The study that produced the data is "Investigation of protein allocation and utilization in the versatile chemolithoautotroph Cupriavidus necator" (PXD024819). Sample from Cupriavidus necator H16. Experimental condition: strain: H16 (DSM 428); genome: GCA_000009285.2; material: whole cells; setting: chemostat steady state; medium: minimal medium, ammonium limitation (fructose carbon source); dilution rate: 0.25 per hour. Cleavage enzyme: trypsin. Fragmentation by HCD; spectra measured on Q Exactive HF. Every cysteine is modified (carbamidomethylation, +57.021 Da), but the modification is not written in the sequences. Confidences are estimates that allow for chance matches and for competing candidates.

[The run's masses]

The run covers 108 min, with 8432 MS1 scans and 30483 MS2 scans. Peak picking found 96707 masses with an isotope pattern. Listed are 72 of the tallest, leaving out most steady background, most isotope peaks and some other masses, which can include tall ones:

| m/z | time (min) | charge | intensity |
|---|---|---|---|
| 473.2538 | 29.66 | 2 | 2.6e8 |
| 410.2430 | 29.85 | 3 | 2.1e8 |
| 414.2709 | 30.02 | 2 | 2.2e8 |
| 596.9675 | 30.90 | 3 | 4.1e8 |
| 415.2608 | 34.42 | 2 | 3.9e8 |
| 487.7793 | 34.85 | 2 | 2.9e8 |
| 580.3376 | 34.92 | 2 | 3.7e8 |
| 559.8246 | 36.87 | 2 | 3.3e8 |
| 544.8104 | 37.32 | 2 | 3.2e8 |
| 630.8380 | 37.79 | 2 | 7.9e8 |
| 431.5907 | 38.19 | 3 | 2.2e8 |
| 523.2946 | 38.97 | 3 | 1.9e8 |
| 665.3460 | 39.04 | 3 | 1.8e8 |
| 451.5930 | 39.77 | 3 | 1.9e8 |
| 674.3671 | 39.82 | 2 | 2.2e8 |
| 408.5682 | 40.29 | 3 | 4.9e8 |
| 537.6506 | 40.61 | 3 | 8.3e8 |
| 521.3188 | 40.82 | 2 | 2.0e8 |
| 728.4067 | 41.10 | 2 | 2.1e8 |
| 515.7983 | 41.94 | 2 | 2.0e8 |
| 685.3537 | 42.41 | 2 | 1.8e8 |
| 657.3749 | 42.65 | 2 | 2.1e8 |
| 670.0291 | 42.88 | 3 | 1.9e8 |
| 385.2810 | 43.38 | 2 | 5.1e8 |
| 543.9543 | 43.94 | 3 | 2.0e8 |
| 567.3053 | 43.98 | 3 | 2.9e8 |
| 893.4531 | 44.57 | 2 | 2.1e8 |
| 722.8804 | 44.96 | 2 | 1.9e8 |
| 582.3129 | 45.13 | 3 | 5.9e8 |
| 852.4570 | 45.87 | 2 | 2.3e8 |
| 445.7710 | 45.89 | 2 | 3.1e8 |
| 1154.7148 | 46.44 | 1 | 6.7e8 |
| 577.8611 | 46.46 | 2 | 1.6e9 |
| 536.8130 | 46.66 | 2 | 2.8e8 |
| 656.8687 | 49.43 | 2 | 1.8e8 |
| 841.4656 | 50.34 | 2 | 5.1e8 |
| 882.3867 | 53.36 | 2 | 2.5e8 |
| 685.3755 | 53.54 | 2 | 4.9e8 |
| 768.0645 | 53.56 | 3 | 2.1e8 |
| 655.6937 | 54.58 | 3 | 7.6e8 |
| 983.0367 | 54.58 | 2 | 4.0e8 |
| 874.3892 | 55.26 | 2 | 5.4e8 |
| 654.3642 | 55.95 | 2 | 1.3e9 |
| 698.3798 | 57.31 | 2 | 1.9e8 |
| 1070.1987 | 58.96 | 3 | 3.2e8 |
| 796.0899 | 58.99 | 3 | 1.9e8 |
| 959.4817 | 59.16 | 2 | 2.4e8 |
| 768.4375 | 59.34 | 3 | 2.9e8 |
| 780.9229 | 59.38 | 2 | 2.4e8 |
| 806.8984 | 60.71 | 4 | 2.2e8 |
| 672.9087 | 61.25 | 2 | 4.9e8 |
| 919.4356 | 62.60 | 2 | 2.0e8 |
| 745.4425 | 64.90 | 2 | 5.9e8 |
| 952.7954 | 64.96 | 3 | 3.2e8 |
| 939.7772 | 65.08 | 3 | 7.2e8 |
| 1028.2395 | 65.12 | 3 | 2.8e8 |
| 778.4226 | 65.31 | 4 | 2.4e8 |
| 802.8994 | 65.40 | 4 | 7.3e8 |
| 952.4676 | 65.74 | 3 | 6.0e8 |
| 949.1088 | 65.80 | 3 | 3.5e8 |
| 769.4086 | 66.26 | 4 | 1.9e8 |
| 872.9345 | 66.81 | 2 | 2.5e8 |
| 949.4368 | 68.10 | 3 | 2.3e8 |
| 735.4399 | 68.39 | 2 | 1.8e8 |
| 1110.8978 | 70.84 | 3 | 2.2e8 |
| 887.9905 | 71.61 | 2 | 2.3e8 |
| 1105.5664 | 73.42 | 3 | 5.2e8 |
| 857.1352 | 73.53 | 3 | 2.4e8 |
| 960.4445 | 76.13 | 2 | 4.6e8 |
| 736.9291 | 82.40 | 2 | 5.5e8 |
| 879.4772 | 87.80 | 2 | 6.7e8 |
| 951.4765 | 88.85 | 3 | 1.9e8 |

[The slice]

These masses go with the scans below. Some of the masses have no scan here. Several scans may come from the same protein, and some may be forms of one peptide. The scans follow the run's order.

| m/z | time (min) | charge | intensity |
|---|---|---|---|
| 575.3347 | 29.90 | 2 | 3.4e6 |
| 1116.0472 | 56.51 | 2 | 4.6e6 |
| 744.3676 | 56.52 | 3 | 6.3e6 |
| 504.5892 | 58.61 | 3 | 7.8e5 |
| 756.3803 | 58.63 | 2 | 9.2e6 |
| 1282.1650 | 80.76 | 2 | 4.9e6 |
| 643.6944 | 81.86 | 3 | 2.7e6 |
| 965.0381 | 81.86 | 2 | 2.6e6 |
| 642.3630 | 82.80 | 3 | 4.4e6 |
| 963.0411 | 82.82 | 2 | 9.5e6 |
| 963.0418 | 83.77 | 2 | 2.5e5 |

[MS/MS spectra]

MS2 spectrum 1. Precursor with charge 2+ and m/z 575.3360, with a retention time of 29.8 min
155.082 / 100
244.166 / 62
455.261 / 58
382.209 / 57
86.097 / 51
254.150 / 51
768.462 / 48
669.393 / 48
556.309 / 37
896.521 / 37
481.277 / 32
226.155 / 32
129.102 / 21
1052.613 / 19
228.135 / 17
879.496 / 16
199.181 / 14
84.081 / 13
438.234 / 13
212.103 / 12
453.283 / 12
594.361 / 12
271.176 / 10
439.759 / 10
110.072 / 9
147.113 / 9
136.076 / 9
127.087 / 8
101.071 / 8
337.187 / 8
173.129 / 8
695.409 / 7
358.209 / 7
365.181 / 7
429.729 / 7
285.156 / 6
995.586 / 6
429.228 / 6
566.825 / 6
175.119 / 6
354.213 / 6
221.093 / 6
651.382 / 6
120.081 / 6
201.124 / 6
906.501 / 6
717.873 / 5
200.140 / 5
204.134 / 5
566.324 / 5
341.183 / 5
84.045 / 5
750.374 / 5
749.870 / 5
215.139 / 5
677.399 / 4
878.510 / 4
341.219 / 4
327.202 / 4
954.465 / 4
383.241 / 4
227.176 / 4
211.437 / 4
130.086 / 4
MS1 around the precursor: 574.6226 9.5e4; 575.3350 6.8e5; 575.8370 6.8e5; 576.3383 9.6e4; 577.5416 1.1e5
Identified fragments:
m/z 147.113: y_1 +K
m/z 244.166: y_2 +P
m/z 358.209: y_3 +N
m/z 455.261: y_4 +P
m/z 556.309: y_5 +T
m/z 669.393: y_6 +I
m/z 768.462: y_7 +V
m/z 896.521: y_8 +Q
m/z 995.586: y_9 +V
m/z 1052.613: y_10 +G
m/z 155.082: b_2 +PG
m/z 254.150: b_3 +V
m/z 382.209: b_4 +Q
m/z 481.277: b_5 +V
m/z 594.361: b_6 +I
m/z 695.409: b_7 +T
m/z 906.501: b_9 +PN
m/z 129.102: y_1-H2O
m/z 130.086: y_1-NH3
m/z 341.183: y_3-NH3
m/z 438.234: y_4-NH3
m/z 651.382: y_6-H2O
m/z 878.510: y_8-H2O
m/z 879.496: y_8-NH3
m/z 439.759: y_8-H2O^2
m/z 365.181: b_4-NH3
m/z 677.399: b_7-H2O
m/z 127.087: a_2
m/z 226.155: a_3
m/z 354.213: a_4
m/z 453.283: a_5
m/z 566.825: precursor-NH3^2
m/z 200.140: int. VQ-CO
m/z 212.103: int. PN
m/z 215.139: int. IT
m/z 228.135: int. VQ
m/z 285.156: int. GVQ
m/z 327.202: int. VQV
m/z 341.219: int. QVI
m/z 84.045: imm Q-NH3
m/z 84.081: imm K-NH3
m/z 86.097: imm L/I
m/z 101.071: imm Q
Top candidate: PGVQVITPNPK (prob. 99%)

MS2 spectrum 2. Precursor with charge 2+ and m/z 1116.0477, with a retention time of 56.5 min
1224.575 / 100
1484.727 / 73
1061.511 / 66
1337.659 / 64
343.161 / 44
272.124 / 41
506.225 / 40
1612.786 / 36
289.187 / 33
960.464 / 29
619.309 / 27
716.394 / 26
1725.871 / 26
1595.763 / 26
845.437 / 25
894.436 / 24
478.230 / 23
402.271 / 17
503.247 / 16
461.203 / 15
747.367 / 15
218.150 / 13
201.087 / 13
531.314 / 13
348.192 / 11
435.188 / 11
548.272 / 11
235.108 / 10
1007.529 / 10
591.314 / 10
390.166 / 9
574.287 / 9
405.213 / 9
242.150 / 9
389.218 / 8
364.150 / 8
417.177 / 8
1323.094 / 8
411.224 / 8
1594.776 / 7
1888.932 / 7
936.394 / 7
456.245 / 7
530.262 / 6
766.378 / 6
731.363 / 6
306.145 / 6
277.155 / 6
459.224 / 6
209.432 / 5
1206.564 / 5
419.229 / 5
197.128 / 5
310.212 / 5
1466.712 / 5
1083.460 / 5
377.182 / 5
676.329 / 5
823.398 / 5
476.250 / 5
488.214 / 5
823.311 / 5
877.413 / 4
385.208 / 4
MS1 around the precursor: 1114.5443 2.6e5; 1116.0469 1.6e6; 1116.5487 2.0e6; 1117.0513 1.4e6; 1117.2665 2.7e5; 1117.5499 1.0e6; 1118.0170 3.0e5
Identified fragments:
m/z 218.150: y_2 +AK
m/z 289.187: y_3 +A
m/z 402.271: y_4 +I
m/z 531.314: y_5 +E
m/z 716.394: y_7 +GQ
m/z 845.437: y_8 +E
m/z 960.464: y_9 +D
m/z 1061.511: y_10 +T
m/z 1224.575: y_11 +Y
m/z 1337.659: y_12 +L
m/z 1484.727: y_13 +F
m/z 1612.786: y_14 +Q
m/z 1725.871: y_15 +L
m/z 1888.932: y_16 +Y
m/z 272.124: b_3 +AAE
m/z 343.161: b_4 +A
m/z 506.225: b_5 +Y
m/z 619.309: b_6 +L
m/z 747.367: b_7 +Q
m/z 894.436: b_8 +F
m/z 1007.529: b_9 +L
m/z 1206.564: y_11-H2O
m/z 1466.712: y_13-H2O
m/z 1594.776: y_14-H2O
m/z 1595.763: y_14-NH3
m/z 488.214: b_5-H2O
m/z 877.413: b_8-NH3
m/z 478.230: a_5
m/z 591.314: a_6
m/z 201.087: int. AE
m/z 235.108: int. AY
m/z 242.150: int. LQ
m/z 277.155: int. YL
m/z 348.192: int. AYL
m/z 364.150: int. EAY
m/z 385.208: int. EIAA
m/z 389.218: int. LQF
m/z 405.213: int. YLQ
m/z 435.188: int. AEAY
m/z 476.250: int. AYLQ
Top candidate: AAEAYLQFLYTDEGQEIAAK (prob. 99%)

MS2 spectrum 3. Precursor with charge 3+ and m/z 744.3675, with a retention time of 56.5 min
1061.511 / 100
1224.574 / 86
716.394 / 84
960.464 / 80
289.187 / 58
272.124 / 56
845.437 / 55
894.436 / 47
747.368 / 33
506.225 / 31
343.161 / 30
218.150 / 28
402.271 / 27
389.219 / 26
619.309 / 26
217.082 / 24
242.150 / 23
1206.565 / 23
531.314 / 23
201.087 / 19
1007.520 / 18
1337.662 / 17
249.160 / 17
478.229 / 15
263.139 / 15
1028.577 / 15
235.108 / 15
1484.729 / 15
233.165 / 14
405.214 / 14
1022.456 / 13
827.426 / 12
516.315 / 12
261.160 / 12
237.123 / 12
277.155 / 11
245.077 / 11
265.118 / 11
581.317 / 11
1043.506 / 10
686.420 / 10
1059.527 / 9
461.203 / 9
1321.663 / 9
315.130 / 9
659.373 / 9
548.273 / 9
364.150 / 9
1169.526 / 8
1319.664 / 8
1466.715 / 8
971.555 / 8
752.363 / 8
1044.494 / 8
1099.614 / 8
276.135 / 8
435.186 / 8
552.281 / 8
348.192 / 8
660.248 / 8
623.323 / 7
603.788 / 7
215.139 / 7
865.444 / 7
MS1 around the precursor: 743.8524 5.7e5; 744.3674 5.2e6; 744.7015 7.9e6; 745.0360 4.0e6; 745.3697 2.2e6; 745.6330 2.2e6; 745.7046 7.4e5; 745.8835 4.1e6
The same neutral mass as scan 2, at another charge and at about the same time. Recurring here: scan 2's y_5, y_7, y_8, y_9, y_10, y_11, y_12 and y_13.
Identified fragments:
m/z 218.150: y_2 +AK
m/z 289.187: y_3 +A
m/z 402.271: y_4 +I
m/z 531.314: y_5 +E
m/z 659.373: y_6 +Q
m/z 716.394: y_7 +G
m/z 845.437: y_8 +E
m/z 960.464: y_9 +D
m/z 1061.511: y_10 +T
m/z 1224.574: y_11 +Y
m/z 1337.662: y_12 +L
m/z 1484.729: y_13 +F
m/z 272.124: b_3 +AAE
m/z 343.161: b_4 +A
m/z 506.225: b_5 +Y
m/z 619.309: b_6 +L
m/z 747.368: b_7 +Q
m/z 894.436: b_8 +F
m/z 1007.520: b_9 +L
m/z 827.426: y_8-H2O
m/z 1043.506: y_10-H2O
m/z 1044.494: y_10-NH3
m/z 1206.565: y_11-H2O
m/z 603.788: y_11-H2O^2
m/z 1466.715: y_13-H2O
m/z 478.229: a_5
m/z 201.087: int. AE
m/z 217.082: int. TD
m/z 233.165: int. FL-CO
m/z 235.108: int. AY
m/z 237.123: int. YT-CO
m/z 242.150: int. LQ
m/z 245.077: int. DE
m/z 249.160: int. YL-CO
m/z 261.160: int. FL
m/z 265.118: int. YT
m/z 276.135: int. QF
m/z 277.155: int. YL
m/z 315.130: int. EGQ
m/z 348.192: int. AYL
m/z 364.150: int. EAY
m/z 389.219: int. LQF
m/z 405.214: int. YLQ
m/z 435.186: int. AEAY
m/z 552.281: int. YLQF
Top candidate: AAEAYLQFLYTDEGQEIAAK (prob. 99%)

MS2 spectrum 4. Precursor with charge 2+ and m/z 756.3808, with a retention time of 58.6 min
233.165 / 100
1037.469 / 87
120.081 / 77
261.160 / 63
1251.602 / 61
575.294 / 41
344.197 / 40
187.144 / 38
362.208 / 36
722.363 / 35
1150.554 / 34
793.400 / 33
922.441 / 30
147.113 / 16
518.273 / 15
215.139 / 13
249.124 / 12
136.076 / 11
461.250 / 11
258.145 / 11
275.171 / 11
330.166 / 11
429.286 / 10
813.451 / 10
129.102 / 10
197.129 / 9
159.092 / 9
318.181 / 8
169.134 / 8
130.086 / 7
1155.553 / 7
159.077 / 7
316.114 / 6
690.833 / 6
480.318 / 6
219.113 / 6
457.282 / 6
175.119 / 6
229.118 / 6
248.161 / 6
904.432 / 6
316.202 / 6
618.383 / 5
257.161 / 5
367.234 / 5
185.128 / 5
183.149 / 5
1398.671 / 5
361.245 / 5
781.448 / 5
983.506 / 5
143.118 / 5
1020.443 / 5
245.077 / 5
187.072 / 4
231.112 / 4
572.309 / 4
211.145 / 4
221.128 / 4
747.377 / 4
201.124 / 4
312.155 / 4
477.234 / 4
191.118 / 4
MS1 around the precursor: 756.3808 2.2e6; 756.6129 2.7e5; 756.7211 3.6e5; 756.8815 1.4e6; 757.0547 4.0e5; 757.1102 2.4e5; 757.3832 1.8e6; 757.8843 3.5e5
Identified fragments:
m/z 147.113: y_1 +K
m/z 275.171: y_2 +Q
m/z 461.250: y_3 +W
m/z 518.273: y_4 +G
m/z 575.294: y_5 +G
m/z 722.363: y_6 +F
m/z 793.400: y_7 +A
m/z 922.441: y_8 +E
m/z 1037.469: y_9 +D
m/z 1150.554: y_10 +I
m/z 1251.602: y_11 +T
m/z 1398.671: y_12 +F
m/z 261.160: b_2 +LF
m/z 362.208: b_3 +T
m/z 129.102: y_1-H2O
m/z 130.086: y_1-NH3
m/z 257.161: y_2-H2O
m/z 258.145: y_2-NH3
m/z 904.432: y_8-H2O
m/z 1020.443: y_9-NH3
m/z 690.833: y_12-H2O^2
m/z 344.197: b_3-H2O
m/z 457.282: b_4-H2O
m/z 572.309: b_5-H2O
m/z 233.165: a_2
m/z 747.377: precursor-H2O^2
m/z 187.144: int. TI-CO
m/z 191.118: int. AF-CO
m/z 197.129: int. TI-H2O
m/z 201.124: int. ID-CO
m/z 215.139: int. TI
m/z 219.113: int. AF
m/z 221.128: int. FT-CO
m/z 229.118: int. ID
m/z 231.112: int. FT-H2O
m/z 245.077: int. DE
m/z 249.124: int. FT
m/z 312.155: int. TID-H2O
m/z 316.114: int. DEA
m/z 330.166: int. TID
m/z 477.234: int. FTID
m/z 120.081: imm F
m/z 159.092: imm W
Top candidate: LFTIDEAFGGWQK (prob. 99%)

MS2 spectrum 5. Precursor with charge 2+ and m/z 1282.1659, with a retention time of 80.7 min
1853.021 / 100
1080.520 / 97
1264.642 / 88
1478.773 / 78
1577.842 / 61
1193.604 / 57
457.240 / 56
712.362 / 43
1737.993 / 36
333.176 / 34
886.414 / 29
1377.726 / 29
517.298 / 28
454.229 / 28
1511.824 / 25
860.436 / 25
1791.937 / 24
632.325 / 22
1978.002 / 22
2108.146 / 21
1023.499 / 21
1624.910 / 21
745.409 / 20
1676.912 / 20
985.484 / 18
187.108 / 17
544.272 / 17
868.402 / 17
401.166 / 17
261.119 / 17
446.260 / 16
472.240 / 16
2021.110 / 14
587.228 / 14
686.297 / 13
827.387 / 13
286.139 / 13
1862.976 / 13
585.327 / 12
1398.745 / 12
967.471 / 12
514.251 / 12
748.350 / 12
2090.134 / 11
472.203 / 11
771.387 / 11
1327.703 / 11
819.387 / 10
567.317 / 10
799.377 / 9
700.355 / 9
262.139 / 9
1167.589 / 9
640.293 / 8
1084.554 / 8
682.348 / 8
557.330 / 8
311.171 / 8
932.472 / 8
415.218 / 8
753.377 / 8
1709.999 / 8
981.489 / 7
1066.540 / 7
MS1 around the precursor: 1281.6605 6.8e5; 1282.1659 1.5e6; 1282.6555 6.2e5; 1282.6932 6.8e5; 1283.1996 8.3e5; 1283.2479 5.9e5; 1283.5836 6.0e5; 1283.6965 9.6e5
Identified fragments:
m/z 262.139: y_2 +DK
m/z 333.176: y_3 +A
m/z 446.260: y_4 +I
m/z 517.298: y_5 +A
m/z 632.325: y_6 +D
m/z 745.409: y_7 +I
m/z 860.436: y_8 +D
m/z 1023.499: y_9 +Y
m/z 1080.520: y_10 +G
m/z 1193.604: y_11 +L
m/z 1264.642: y_12 +A
m/z 1377.726: y_13 +L
m/z 1478.773: y_14 +T
m/z 1577.842: y_15 +V
m/z 1676.912: y_16 +V
m/z 1791.937: y_17 +D
m/z 1862.976: y_18 +A
m/z 1978.002: y_19 +D
m/z 187.108: b_2 +SV
m/z 415.218: b_4 +ID
m/z 472.240: b_5 +G
m/z 585.327: b_6 +L
m/z 700.355: b_7 +D
m/z 771.387: b_8 +A
m/z 886.414: b_9 +D
m/z 985.484: b_10 +V
m/z 1084.554: b_11 +V
m/z 454.229: b_5-H2O
m/z 567.317: b_6-H2O
m/z 753.377: b_8-H2O
m/z 868.402: b_9-H2O
m/z 967.471: b_10-H2O
m/z 1066.540: b_11-H2O
m/z 1167.589: b_12-H2O
m/z 557.330: a_6
m/z 286.139: int. IDG
m/z 401.166: int. DGLD
Top candidate: SVIDGLDADVVTLALGYDIDAIADK at M+1 (prob. 99%)

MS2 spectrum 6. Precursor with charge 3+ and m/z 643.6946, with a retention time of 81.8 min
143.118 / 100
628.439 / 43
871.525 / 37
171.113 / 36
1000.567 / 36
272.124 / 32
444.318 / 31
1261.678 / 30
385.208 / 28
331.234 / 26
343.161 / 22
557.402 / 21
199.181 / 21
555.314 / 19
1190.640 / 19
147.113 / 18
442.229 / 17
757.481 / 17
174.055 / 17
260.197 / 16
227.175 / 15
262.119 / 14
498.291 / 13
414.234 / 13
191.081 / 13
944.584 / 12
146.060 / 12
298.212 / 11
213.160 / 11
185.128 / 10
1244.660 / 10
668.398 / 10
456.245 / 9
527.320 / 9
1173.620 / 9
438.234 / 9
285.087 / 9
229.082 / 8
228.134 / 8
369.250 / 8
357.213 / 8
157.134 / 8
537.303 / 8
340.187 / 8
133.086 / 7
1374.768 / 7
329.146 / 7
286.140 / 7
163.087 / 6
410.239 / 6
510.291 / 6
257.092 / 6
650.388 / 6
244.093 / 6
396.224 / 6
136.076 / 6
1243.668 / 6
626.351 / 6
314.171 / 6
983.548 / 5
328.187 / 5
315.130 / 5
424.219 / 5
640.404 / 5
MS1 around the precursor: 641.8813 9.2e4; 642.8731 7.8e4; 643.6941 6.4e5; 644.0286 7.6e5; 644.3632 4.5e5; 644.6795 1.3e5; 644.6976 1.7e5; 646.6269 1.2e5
Identified fragments:
m/z 147.113: y_1 +K
m/z 260.197: y_2 +I
m/z 331.234: y_3 +A
m/z 444.318: y_4 +L
m/z 557.402: y_5 +I
m/z 628.439: y_6 +A
m/z 757.481: y_7 +E
m/z 871.525: y_8 +N
m/z 1000.567: y_9 +E
m/z 1190.640: y_10 +W[Trp->Kynurenin]
m/z 1261.678: y_11 +A
m/z 1374.768: y_12 +I
m/z 171.113: b_2 +GL
m/z 228.134: b_3 +G
m/z 343.161: b_4 +D
m/z 442.229: b_5 +V
m/z 555.314: b_6 +L
m/z 668.398: b_7 +I
m/z 983.548: y_9-NH3
m/z 1173.620: y_10-NH3
m/z 1243.668: y_11-H2O
m/z 1244.660: y_11-NH3
m/z 424.219: b_5-H2O
m/z 537.303: b_6-H2O
m/z 650.388: b_7-H2O
m/z 143.118: a_2
m/z 414.234: a_5
m/z 527.320: a_6
m/z 640.404: a_7
m/z 157.134: int. IA-CO
m/z 185.128: int. IA
m/z 199.181: int. LI-CO
m/z 213.160: int. VL
m/z 227.175: int. LI
m/z 244.093: int. EN
m/z 262.119: int. AW[Trp->Kynurenin]
m/z 272.124: int. GDV
m/z 286.140: int. LGD
m/z 298.212: int. LIA
m/z 314.171: int. EAI
m/z 315.130: int. NEA
m/z 328.187: int. DVL
m/z 369.250: int. AILA
m/z 385.208: int. LGDV
Top candidate: GLGDVLIAW[Trp->Kynurenin]ENEAILAIK (prob. 90%)

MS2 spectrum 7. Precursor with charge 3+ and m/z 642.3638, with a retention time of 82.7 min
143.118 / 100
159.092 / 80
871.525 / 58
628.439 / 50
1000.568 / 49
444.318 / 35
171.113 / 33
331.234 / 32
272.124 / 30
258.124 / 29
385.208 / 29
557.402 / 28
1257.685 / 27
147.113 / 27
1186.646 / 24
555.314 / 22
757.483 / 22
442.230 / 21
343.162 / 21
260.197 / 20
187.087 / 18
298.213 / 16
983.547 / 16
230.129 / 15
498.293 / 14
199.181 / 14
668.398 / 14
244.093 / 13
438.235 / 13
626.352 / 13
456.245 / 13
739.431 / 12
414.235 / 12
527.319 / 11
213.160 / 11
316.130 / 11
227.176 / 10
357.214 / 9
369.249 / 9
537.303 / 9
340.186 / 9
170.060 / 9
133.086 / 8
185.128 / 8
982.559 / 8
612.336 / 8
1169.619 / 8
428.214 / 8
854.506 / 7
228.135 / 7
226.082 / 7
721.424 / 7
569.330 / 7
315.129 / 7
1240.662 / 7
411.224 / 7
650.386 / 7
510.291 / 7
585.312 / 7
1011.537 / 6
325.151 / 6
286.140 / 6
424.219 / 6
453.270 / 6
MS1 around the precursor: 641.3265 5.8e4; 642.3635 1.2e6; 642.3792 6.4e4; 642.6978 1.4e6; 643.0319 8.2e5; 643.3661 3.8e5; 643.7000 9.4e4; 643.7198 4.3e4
Relative to scan 6, this peptide measures about 3.99 Da lighter. The peaks in common include scan 6's y_2, y_3, y_4, y_5, y_6, y_7, y_8 and y_9. Moved by the same mass: that scan's y_10 to 1186.646, y_11 to 1257.685.
Identified fragments:
m/z 147.113: y_1 +K
m/z 260.197: y_2 +I
m/z 331.234: y_3 +A
m/z 444.318: y_4 +L
m/z 557.402: y_5 +I
m/z 628.439: y_6 +A
m/z 757.483: y_7 +E
m/z 871.525: y_8 +N
m/z 1000.568: y_9 +E
m/z 1186.646: y_10 +W
m/z 1257.685: y_11 +A
m/z 171.113: b_2 +GL
m/z 228.135: b_3 +G
m/z 343.162: b_4 +D
m/z 442.230: b_5 +V
m/z 555.314: b_6 +L
m/z 668.398: b_7 +I
m/z 739.431: b_8 +A
m/z 854.506: y_8-NH3
m/z 982.559: y_9-H2O
m/z 983.547: y_9-NH3
m/z 1169.619: y_10-NH3
m/z 585.312: y_10-NH3^2
m/z 1240.662: y_11-NH3
m/z 325.151: b_4-H2O
m/z 424.219: b_5-H2O
m/z 537.303: b_6-H2O
m/z 650.386: b_7-H2O
m/z 721.424: b_8-H2O
m/z 143.118: a_2
m/z 414.235: a_5
m/z 527.319: a_6
m/z 185.128: int. IA
m/z 199.181: int. LI-CO
m/z 213.160: int. VL
m/z 226.082: int. EN-H2O
m/z 227.176: int. LI
m/z 230.129: int. AW-CO
m/z 244.093: int. EN
m/z 258.124: int. AW
m/z 272.124: int. GDV
m/z 286.140: int. LGD
m/z 298.213: int. LIA
m/z 315.129: int. NEA
m/z 316.130: int. WE
m/z 369.249: int. AILA
m/z 385.208: int. LGDV
m/z 428.214: int. NEAI
m/z 159.092: imm W
Top candidate: GLGDVLIAWENEAILAIK (prob. 99%)

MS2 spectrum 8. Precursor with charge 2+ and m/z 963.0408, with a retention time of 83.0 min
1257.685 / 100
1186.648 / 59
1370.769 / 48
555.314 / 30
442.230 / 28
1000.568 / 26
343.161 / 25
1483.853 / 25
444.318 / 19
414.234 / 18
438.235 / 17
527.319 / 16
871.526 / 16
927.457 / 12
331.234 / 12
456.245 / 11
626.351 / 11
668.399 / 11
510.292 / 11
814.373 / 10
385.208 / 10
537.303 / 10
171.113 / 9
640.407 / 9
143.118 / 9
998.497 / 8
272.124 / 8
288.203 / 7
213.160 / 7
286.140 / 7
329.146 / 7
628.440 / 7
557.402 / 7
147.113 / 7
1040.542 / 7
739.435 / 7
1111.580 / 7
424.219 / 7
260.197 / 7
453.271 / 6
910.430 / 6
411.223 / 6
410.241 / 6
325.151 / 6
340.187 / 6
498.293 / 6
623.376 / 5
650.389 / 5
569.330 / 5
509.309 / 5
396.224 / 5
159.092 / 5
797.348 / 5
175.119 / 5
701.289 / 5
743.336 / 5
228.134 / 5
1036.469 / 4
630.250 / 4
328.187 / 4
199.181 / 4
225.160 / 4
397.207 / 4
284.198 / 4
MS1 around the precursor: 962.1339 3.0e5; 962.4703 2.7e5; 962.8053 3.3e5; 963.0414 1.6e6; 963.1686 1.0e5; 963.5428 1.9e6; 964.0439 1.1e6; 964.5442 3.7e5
The same neutral mass as scan 7, in a different charge state and at about the same time. The peaks in common include scan 7's y_3, y_4, y_5, y_6, y_8, y_9, y_10 and y_11.
Identified fragments:
m/z 147.113: y_1 +K
m/z 260.197: y_2 +I
m/z 331.234: y_3 +A
m/z 444.318: y_4 +L
m/z 557.402: y_5 +I
m/z 628.440: y_6 +A
m/z 871.526: y_8 +NE
m/z 1000.568: y_9 +E
m/z 1186.648: y_10 +W
m/z 1257.685: y_11 +A
m/z 1370.769: y_12 +I
m/z 1483.853: y_13 +L
m/z 171.113: b_2 +GL
m/z 228.134: b_3 +G
m/z 343.161: b_4 +D
m/z 442.230: b_5 +V
m/z 555.314: b_6 +L
m/z 668.399: b_7 +I
m/z 739.435: b_8 +A
m/z 325.151: b_4-H2O
m/z 424.219: b_5-H2O
m/z 537.303: b_6-H2O
m/z 650.389: b_7-H2O
m/z 143.118: a_2
m/z 414.234: a_5
m/z 527.319: a_6
m/z 640.407: a_7
m/z 213.160: int. VL
m/z 272.124: int. GDV
m/z 286.140: int. LGD
m/z 328.187: int. DVL
m/z 385.208: int. LGDV
m/z 159.092: imm W
Top candidate: GLGDVLIAWENEAILAIK (prob. 99%)

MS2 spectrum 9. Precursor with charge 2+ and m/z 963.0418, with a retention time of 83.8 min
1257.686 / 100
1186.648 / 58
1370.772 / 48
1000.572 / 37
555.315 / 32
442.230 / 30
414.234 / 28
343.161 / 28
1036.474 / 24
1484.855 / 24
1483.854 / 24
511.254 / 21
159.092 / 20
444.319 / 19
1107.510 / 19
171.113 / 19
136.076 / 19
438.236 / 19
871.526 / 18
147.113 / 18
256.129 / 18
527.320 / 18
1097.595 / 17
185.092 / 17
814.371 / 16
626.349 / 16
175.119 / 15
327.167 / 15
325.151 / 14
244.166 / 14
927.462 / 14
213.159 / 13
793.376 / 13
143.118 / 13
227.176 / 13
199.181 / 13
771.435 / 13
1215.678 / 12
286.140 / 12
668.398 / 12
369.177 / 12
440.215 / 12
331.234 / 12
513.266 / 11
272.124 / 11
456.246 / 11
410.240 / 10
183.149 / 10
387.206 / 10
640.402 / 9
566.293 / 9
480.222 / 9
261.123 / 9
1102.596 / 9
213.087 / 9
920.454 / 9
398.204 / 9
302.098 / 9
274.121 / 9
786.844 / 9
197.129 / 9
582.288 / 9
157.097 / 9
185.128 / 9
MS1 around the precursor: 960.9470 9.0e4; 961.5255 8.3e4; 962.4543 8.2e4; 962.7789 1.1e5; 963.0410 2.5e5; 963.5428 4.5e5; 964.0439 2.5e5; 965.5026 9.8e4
Same neutral mass as scan 7, at another charge. The peaks in common include scan 7's b_7, y_1, y_3, y_4, y_8, y_9, y_10 and y_11.
Identified fragments:
m/z 147.113: y_1 +K
m/z 331.234: y_3 +AI
m/z 444.319: y_4 +L
m/z 871.526: y_8
m/z 1000.572: y_9 +E
m/z 1186.648: y_10 +W
m/z 1257.686: y_11 +A
m/z 1370.772: y_12 +I
m/z 1483.854: y_13 +L
m/z 171.113: b_2 +GL
m/z 343.161: b_4 +GD
m/z 442.230: b_5 +V
m/z 555.315: b_6 +L
m/z 668.398: b_7 +I
m/z 325.151: b_4-H2O
m/z 143.118: a_2
m/z 414.234: a_5
m/z 527.320: a_6
m/z 640.402: a_7
m/z 185.128: int. IA
m/z 199.181: int. LI-CO
m/z 213.159: int. VL
m/z 227.176: int. LI
m/z 272.124: int. GDV
m/z 286.140: int. LGD
m/z 159.092: imm W
m/z 1484.855: y_13 isotope
Top candidate: GLGDVLIAWENEAILAIK (prob. 99%)

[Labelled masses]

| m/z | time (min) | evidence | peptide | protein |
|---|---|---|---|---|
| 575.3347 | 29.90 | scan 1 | PGVQVITPNPK | cysP |
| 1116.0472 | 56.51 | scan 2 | AAEAYLQFLYTDEGQEIAAK | cysP |
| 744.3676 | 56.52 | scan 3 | AAEAYLQFLYTDEGQEIAAK | cysP |
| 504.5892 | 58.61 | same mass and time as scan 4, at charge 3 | LFTIDEAFGGWQK | cysP |
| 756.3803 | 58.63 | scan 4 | LFTIDEAFGGWQK | cysP |
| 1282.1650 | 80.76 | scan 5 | SVIDGLDADVVTLALGYDIDAIADK at M+1 | cysP |
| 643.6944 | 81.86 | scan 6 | GLGDVLIAW[Trp->Kynurenin]ENEAILAIK | cysP |
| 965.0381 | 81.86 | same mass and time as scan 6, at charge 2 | GLGDVLIAW[Trp->Kynurenin]ENEAILAIK | cysP |
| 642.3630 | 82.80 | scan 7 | GLGDVLIAWENEAILAIK | cysP |
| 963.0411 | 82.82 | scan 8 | GLGDVLIAWENEAILAIK | cysP |
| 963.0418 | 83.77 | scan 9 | GLGDVLIAWENEAILAIK | cysP |

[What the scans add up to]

- Scans 1, 2, 3, 4, 5, 6, 7, 8 and 9: 5 peptides of Sulfate-binding protein (cysP, Q0K9H7). These scans cover residues 72-96, 139-149, 205-222, 259-278 and 301-313 of its 334 residues.